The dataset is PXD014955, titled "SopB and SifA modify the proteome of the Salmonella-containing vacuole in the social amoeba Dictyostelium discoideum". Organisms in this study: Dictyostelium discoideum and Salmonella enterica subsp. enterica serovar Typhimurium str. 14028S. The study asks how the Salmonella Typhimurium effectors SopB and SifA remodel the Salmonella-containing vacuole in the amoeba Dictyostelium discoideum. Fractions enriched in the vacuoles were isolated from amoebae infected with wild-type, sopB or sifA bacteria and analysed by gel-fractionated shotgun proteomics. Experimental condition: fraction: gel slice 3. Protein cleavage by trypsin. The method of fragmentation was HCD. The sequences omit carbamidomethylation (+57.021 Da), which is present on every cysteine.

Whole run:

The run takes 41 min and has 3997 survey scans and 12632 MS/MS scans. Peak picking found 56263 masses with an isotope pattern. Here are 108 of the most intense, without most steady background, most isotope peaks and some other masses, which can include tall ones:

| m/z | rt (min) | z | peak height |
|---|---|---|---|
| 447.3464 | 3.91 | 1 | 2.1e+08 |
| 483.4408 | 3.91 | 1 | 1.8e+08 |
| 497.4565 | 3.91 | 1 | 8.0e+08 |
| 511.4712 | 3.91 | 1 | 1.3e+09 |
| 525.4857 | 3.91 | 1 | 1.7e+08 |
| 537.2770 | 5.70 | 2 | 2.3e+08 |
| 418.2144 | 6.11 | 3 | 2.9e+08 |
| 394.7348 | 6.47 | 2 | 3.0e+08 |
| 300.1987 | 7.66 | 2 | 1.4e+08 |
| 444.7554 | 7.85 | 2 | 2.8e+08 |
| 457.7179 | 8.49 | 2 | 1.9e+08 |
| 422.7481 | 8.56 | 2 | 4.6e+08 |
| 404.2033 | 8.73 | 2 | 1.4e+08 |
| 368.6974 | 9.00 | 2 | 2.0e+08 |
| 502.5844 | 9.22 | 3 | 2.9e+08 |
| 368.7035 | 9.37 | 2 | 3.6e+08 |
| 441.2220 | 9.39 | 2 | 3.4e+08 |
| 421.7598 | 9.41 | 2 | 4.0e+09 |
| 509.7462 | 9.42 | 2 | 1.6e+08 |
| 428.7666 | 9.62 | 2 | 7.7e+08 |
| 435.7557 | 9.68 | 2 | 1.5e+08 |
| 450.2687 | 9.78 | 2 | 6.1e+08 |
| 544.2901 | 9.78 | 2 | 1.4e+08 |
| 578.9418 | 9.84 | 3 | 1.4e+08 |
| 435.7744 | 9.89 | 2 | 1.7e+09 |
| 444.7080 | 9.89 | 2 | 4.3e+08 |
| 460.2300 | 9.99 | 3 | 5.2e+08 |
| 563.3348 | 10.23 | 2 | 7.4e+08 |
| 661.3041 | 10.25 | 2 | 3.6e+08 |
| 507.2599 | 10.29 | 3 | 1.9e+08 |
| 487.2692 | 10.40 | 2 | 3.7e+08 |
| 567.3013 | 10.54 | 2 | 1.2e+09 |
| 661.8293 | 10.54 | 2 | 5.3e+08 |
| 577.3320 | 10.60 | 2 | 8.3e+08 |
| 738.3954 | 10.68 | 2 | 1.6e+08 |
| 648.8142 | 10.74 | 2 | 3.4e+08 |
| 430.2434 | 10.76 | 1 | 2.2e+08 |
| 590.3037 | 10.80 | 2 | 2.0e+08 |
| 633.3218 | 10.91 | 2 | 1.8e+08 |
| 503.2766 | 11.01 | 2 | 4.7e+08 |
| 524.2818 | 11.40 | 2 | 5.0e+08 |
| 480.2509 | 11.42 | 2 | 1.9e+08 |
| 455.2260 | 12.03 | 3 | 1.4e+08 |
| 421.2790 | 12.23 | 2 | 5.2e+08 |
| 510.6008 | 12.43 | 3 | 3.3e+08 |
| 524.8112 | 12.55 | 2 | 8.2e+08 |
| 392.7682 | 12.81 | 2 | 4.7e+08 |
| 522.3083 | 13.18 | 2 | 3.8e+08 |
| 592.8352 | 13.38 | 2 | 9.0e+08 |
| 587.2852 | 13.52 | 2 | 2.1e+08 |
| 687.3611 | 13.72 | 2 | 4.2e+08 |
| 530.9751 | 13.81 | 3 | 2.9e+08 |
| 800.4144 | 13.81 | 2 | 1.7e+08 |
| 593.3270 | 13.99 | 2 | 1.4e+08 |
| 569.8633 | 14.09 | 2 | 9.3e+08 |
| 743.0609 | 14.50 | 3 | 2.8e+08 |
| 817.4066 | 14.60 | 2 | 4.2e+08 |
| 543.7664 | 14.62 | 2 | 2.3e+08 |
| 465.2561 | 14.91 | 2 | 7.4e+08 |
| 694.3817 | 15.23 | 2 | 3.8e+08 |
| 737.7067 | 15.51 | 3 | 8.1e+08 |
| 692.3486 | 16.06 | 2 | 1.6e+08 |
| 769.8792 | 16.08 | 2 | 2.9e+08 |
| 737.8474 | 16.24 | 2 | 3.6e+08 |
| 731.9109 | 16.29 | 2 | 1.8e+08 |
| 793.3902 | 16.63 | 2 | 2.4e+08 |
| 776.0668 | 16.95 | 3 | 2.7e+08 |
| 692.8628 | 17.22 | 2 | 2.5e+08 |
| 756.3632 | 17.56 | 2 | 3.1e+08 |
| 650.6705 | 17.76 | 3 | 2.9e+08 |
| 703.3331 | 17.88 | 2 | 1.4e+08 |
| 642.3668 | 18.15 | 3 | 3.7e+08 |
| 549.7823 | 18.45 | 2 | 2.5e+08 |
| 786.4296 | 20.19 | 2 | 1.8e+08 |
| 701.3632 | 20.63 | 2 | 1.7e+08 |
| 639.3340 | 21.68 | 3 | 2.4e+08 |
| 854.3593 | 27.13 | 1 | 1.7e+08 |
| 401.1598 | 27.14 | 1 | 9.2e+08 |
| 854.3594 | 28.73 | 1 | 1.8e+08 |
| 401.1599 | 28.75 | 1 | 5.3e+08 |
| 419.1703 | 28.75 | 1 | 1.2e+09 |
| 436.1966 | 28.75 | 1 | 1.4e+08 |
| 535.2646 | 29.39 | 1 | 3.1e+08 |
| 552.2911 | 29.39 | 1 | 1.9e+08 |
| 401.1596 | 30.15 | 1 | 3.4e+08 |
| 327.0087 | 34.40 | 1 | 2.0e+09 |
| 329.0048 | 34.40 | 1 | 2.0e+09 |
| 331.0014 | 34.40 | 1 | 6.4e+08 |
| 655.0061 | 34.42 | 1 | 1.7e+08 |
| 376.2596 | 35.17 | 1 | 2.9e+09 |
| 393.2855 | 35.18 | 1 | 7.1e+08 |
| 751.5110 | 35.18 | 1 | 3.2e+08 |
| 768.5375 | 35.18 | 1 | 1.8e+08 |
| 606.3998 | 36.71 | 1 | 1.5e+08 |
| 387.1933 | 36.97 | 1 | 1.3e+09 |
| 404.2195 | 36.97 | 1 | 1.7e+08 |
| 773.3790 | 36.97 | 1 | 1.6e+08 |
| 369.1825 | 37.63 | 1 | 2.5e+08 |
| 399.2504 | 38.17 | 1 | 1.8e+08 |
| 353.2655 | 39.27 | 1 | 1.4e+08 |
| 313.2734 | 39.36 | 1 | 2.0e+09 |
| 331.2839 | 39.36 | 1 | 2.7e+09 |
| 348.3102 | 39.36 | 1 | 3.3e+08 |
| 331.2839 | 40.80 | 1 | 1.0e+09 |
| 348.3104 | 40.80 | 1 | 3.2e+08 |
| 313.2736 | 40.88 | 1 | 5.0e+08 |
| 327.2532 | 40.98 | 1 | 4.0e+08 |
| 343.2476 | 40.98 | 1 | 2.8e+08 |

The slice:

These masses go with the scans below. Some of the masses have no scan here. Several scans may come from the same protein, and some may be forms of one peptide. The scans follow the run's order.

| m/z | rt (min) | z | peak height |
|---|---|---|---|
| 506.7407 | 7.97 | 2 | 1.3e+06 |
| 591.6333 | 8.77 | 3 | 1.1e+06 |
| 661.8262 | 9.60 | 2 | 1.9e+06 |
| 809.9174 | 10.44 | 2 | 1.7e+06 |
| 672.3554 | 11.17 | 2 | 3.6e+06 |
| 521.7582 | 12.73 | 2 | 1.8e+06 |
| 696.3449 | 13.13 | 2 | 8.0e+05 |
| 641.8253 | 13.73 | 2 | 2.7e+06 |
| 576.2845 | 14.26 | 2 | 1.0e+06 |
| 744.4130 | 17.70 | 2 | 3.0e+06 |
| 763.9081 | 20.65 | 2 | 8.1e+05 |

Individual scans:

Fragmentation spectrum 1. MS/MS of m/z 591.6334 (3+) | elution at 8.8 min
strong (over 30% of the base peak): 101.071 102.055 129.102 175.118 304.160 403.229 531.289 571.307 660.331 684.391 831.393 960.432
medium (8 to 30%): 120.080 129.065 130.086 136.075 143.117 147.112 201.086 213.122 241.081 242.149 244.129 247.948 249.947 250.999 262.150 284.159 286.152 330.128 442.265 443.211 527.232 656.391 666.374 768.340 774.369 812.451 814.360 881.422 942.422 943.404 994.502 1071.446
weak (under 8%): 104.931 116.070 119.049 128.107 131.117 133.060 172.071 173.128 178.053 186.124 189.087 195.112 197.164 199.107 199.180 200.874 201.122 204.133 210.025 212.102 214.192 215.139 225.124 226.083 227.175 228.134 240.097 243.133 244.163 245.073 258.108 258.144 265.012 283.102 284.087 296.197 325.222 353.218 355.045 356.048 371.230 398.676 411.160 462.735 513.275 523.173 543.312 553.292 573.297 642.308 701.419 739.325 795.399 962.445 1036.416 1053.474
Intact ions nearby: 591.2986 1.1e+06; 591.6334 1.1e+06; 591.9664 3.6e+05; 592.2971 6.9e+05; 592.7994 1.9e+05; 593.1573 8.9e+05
Match: KIEAEIQEGNEQVER isolated at M+1, firm
Protein: Myosin heavy chain kinase A (mhkA, P42527)
Explained peaks: 571.307: b_5; 831.393: y_7; 684.391: b_6; 960.432: y_8; 175.118: y_1; 531.289: y_4; 101.071: immonium Q; 660.331: y_5; 403.229: y_3; 304.160: y_2; 102.055: immonium E; 812.451: b_7; 774.369: y_6; 814.360: y_7-17; 943.404: y_8-17; 330.128: int. EAE; 443.211: int. IEAE; 242.149: int. IQ; 442.265: b_4; 942.422: y_8-18; 213.122: b_4-17^2+; 201.086: int. EA; 666.374: b_6-18; 286.152: y_2-18; 258.108: int. QE; 371.230: b_3; 243.133: int. IE; 172.071: int. GN; 553.292: b_5-18; 215.139: int. IE-28; 240.097: int. QE-18; 225.124: int. IE-18; 353.218: b_3-18; 543.312: a_5; 513.275: y_4-18; 228.134: int. QV; 462.735: b_8-17^2+; 214.192: a_2

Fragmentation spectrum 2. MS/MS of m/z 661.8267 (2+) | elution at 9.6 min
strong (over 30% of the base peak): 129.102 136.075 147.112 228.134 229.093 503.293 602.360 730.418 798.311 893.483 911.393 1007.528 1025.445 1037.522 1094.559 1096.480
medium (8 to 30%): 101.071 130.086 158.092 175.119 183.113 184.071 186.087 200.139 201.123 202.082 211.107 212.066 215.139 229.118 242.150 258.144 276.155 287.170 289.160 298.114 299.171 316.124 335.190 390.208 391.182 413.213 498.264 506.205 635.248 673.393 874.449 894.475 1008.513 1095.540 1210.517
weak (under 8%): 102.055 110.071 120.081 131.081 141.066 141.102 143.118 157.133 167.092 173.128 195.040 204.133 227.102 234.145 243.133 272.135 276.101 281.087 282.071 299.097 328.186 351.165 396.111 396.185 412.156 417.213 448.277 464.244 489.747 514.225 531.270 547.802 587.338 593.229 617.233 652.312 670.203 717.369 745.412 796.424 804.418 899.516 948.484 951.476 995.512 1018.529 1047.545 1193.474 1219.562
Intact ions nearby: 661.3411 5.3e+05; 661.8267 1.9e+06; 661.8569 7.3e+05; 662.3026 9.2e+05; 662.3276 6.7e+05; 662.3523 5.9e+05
Match: NNSNYGAVLTNR, firm
Protein: Myosin heavy chain kinase A (mhkA, P42527)
Explained peaks: 730.418: y_7; 229.093: b_2; 602.360: y_5; 503.293: y_4; 1094.559: y_10; 1007.528: y_9; 893.483: y_8; 136.075: immonium Y; 390.208: y_3; 212.066: b_2-17; 673.393: y_6; 175.119: y_1; 316.124: b_3; 289.160: y_2; 158.092: y_1-17; 298.114: b_3-18; 299.097: b_3-17; 593.229: b_5; 412.156: b_4-18; 272.135: y_2-17
Probably co-isolated: INANLYEDDEK [z=2] - 147.112: y_1; 228.134: b_2; 276.155: y_2; 299.171: b_3; 391.182: y_3; 413.213: b_4; 506.205: y_4; 635.248: y_5; 798.311: y_6; 911.393: y_7; 1025.445: y_8; 1096.480: y_9; 1210.517: y_10

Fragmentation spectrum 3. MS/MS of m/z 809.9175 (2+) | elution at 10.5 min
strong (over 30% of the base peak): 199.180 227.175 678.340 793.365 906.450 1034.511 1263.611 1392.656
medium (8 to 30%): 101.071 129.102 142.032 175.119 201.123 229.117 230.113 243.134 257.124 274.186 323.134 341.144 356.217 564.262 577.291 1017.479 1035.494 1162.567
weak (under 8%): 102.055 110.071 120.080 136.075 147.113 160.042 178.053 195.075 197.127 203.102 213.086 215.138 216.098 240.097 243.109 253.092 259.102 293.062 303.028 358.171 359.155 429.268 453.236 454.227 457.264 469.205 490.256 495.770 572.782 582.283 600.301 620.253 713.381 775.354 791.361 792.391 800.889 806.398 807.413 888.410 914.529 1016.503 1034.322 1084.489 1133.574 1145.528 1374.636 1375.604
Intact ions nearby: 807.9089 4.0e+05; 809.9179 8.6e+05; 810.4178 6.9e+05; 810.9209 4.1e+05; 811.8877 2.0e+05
Match: IIETQQLDTSSEVR, firm
Protein: Myosin heavy chain kinase A (mhkA, P42527)
Explained peaks: 199.180: a_2; 1034.511: y_9; 793.365: y_7; 906.450: y_8; 227.175: b_2; 1263.611: y_11; 678.340: y_6; 1392.656: y_12; 577.291: y_5; 175.119: y_1; 1162.567: y_10; 274.186: y_2; 356.217: b_3; 229.117: int. LD; 341.144: int. ETQ-18; 230.113: int. TQ; 201.123: int. LD-28; 243.134: int. IE; 257.124: int. QQ; 101.071: immonium Q; 1017.479: y_9-17; 572.782: y_10-18^2+; 102.055: immonium E; 1016.503: y_9-18; 457.264: b_4; 1374.636: y_12-18; 490.256: y_4; 358.171: int. TQQ; 713.381: b_6; 215.138: int. IE-28; 359.155: int. ETQ; 775.354: y_7-18; 429.268: a_4

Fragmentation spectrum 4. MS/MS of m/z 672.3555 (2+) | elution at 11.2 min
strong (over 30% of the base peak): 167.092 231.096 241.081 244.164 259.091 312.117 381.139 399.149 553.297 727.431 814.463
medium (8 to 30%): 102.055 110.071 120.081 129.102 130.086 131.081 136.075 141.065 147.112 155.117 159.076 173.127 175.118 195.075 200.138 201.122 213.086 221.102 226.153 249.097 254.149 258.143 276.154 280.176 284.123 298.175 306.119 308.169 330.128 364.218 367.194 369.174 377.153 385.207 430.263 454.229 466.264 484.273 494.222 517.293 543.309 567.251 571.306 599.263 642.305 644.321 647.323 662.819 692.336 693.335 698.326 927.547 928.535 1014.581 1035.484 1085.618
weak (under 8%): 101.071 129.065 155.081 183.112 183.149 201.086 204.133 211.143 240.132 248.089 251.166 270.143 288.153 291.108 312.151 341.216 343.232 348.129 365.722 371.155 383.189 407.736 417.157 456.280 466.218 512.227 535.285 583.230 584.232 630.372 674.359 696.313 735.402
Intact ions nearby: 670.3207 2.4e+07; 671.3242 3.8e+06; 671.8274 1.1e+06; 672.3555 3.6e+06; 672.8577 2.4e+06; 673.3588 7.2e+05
Match: EEASISPISSVPK, firm
Protein: Myosin heavy chain kinase A (mhkA, P42527)
Explained peaks: 814.463: y_8; 727.431: y_7; 244.164: y_2; 259.091: b_2; 241.081: b_2-18; 231.096: a_2; 399.149: b_4-18; 312.117: b_3-18; 1014.581: y_10; 1085.618: y_11; 927.547: y_9; 129.102: y_1-18; 201.122: int. SI; 385.207: int. SISP; 147.112: y_1; 517.293: y_5; 298.175: int. ISP; 173.127: int. SI-28; 131.081: int. AS-28; 102.055: a_1; 141.065: int. AS-18; 330.128: b_3; 364.218: y_7^2+; 130.086: y_1-17; 226.153: y_2-18; 159.076: int. AS; 430.263: y_4; 543.309: y_11^2+; 599.263: b_6-18; 484.273: int. PISSV; 211.143: int. PI; 343.232: y_3; 183.149: int. PI-28; 696.313: b_7-18; 512.227: b_5-18; 183.112: int. SI-18; 270.143: int. SIS-18; 630.372: y_6; 417.157: b_4; 288.153: int. SIS; 407.736: y_8^2+; 201.086: int. EA

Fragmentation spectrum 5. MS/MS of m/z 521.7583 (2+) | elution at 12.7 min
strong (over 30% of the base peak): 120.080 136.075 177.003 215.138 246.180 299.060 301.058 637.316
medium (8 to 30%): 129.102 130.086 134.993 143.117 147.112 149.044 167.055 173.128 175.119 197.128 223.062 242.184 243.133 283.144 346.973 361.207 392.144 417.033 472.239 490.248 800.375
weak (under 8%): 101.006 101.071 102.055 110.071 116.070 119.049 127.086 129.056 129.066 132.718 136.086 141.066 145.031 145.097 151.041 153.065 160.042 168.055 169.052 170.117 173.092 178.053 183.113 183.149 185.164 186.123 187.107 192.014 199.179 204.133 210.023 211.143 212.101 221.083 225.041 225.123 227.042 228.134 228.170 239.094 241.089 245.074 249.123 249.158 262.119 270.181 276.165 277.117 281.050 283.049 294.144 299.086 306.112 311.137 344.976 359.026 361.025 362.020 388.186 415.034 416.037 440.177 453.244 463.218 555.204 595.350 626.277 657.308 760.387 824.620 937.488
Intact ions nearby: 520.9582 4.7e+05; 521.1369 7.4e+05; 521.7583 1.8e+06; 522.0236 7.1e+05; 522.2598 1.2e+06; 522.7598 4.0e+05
Match: ELYFEDVK, firm
Protein: Myosin heavy chain kinase A (mhkA, P42527)
Explained peaks: 136.075: immonium Y; 215.138: a_2; 120.080: immonium F; 637.316: y_5; 246.180: y_2; 800.375: y_6; 129.102: y_1-18; 147.112: y_1; 490.248: y_4; 392.144: int. FED; 361.207: y_3; 243.133: b_2; 472.239: y_4-18; 130.086: y_1-17; 555.204: int. YFED; 102.055: a_1; 225.123: b_2-18; 388.186: b_3-18; 228.170: y_2-18; 440.177: int. YFE

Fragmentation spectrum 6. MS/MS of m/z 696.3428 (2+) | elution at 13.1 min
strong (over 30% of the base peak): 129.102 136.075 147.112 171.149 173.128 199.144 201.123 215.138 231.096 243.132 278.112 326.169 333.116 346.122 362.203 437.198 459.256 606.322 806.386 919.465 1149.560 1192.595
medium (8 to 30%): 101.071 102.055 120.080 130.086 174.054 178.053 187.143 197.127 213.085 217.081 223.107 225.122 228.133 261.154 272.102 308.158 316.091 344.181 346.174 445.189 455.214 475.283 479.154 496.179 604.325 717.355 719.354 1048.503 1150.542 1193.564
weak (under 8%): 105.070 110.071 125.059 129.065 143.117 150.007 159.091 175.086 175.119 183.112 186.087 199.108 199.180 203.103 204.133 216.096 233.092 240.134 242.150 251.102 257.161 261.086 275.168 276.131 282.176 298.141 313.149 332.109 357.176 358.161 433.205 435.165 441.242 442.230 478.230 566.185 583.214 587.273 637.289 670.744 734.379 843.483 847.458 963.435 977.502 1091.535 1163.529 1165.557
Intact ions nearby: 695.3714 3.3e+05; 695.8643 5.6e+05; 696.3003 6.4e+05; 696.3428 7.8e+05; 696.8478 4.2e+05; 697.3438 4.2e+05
Match: ELTELSDELSQK, good
Protein: Myosin heavy chain kinase A (mhkA, P42527)
Explained peaks: 215.138: a_2; 806.386: y_7; 919.465: y_8; 1149.560: y_10; 147.112: y_1; 326.169: b_3-18; 243.132: b_2; 129.102: y_1-18; 362.203: y_3; 225.122: b_2-18; 719.354: y_6; 102.055: a_1; 1048.503: y_9; 455.214: b_4-18; 130.086: y_1-17; 344.181: b_3; 604.325: y_5; 475.283: y_4; 445.189: int. ELSD; 101.071: immonium Q; 257.161: y_2-18; 332.109: int. SDE; 275.168: y_2; 358.161: int. DEL

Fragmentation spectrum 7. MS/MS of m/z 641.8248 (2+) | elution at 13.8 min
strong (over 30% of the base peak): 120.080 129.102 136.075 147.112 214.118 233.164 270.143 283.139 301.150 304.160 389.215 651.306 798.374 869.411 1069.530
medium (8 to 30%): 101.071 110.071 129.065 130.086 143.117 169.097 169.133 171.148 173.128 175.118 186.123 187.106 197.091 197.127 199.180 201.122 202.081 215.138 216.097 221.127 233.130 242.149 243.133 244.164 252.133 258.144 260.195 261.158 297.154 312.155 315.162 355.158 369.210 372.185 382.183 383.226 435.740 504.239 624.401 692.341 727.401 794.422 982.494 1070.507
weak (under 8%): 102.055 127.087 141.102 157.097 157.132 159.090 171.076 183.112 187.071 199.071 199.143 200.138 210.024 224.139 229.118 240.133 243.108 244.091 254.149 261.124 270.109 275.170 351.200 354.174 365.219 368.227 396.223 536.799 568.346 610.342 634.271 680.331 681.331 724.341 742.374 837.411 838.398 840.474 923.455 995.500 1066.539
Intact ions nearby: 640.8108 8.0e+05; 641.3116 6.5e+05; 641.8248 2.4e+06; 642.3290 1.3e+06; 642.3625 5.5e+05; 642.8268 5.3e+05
Match: VNSIAFFDNQK, firm
Protein: Myosin heavy chain kinase A (mhkA, P42527)
Explained peaks: 869.411: y_7; 120.080: immonium F; 214.118: b_2; 283.139: b_3-18; 798.374: y_6; 129.102: y_1-18; 301.150: b_3; 147.112: y_1; 651.306: y_5; 389.215: y_3; 1069.530: y_9; 504.239: y_4; 173.128: int. SI-28; 197.091: b_2-17; 201.122: int. SI; 130.086: y_1-17; 202.081: int. NS; 372.185: y_3-17; 186.123: a_2; 297.154: int. NSI-18; 315.162: int. NSI; 101.071: immonium Q; 258.144: y_2-17; 982.494: y_8; 396.223: b_4-18; 183.112: int. SI-18; 243.108: int. NQ; 275.170: y_2

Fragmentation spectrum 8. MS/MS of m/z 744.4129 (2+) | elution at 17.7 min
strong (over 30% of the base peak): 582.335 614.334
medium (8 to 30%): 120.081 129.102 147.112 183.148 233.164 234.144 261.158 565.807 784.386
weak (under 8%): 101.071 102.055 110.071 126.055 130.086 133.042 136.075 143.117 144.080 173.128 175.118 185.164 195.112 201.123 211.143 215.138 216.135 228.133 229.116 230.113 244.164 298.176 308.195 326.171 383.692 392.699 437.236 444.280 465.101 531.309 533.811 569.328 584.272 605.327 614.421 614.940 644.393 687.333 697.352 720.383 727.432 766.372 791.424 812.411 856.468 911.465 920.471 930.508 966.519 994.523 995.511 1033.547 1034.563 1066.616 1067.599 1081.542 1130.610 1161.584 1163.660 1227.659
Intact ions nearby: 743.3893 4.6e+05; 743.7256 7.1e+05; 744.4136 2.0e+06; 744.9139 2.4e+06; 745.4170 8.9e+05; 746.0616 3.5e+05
Match: LFPPIEM(ox)ISPISK, firm
Protein: Myosin heavy chain kinase A (mhkA, P42527)
Explained peaks: 614.334: y_11^2+; 582.335: y_11-64^2+; 234.144: y_2; 233.164: a_2; 120.081: immonium F; 129.102: y_1-18; 147.112: y_1; 565.807: y_10^2+; 261.158: b_2; 183.148: int. PI-28; 444.280: y_4; 1130.610: y_10; 130.086: y_1-17; 1227.659: y_11; 1163.660: y_11-64; 216.135: y_2-18; 920.471: y_8; 211.143: int. PI; 533.811: y_10-64^2+; 605.327: y_11-18^2+; 697.352: int. PPIEM(ox)I; 531.309: y_5; 437.236: int. PPIE; 308.195: int. PPI; 856.468: y_8-64; 687.333: int. PIEM(ox)IS; 584.272: int. PPIEM(ox); 298.176: int. ISP; 791.424: y_7; 1033.547: y_9; 173.128: int. IS-28; 102.055: immonium E; 201.123: int. IS; 727.432: y_7-64; 195.112: int. PP; 644.393: y_6

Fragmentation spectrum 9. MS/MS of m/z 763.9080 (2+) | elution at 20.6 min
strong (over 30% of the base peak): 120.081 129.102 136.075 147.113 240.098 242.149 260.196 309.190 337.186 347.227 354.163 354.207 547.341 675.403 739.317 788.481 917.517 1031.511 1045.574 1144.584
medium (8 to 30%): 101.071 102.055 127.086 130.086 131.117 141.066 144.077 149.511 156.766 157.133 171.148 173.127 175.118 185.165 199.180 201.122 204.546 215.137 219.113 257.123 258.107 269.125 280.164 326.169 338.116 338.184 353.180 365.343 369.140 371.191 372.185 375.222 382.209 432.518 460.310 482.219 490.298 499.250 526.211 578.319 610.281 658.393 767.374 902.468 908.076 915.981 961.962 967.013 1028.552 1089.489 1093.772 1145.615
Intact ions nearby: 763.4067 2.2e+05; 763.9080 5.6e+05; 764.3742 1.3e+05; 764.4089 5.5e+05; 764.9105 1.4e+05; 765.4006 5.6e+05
Match: (pyro)-QELQQELQSLSIK, firm
Protein: Myosin heavy chain kinase A (mhkA, P42527)
Explained peaks: 129.102: y_1-18; 147.113: y_1; 347.227: y_3; 788.481: y_7; 917.517: y_8; 260.196: y_2; 547.341: y_5; 1045.574: y_9; 354.163: b_3; 739.317: b_6; 675.403: y_6; 130.086: y_1-17; 326.169: a_3; 101.071: immonium Q; 482.219: b_4; 610.281: b_5; 102.055: immonium E; 371.191: int. ELQ; 1028.552: y_9-17; 353.180: int. ELQ-18; 578.319: y_10-18^2+; 499.250: int. ELQQ; 460.310: y_4

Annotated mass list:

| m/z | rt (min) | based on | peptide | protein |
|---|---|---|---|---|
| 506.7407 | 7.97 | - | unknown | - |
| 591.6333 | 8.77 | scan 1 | KIEAEIQEGNEQVER isolated at M+1 | mhkA |
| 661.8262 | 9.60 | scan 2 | NNSNYGAVLTNR | mhkA |
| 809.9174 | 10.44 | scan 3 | IIETQQLDTSSEVR | mhkA |
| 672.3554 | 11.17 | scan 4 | EEASISPISSVPK | mhkA |
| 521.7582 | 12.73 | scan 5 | ELYFEDVK | mhkA |
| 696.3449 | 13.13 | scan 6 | ELTELSDELSQK | mhkA |
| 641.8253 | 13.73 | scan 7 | VNSIAFFDNQK | mhkA |
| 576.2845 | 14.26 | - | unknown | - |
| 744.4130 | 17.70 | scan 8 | LFPPIEM(ox)ISPISK | mhkA |
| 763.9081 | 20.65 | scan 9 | (pyro)-QELQQELQSLSIK | mhkA |

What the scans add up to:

- Scans 1, 2, 3, 4, 5, 6, 7, 8 and 9: 9 peptides of Myosin heavy chain kinase A (mhkA, P42527). These scans cover residues 198-210, 214-225, 308-321, 479-493, 497-509, 616-628, 658-665, 723-734 and 872-882 of its 1146 residues.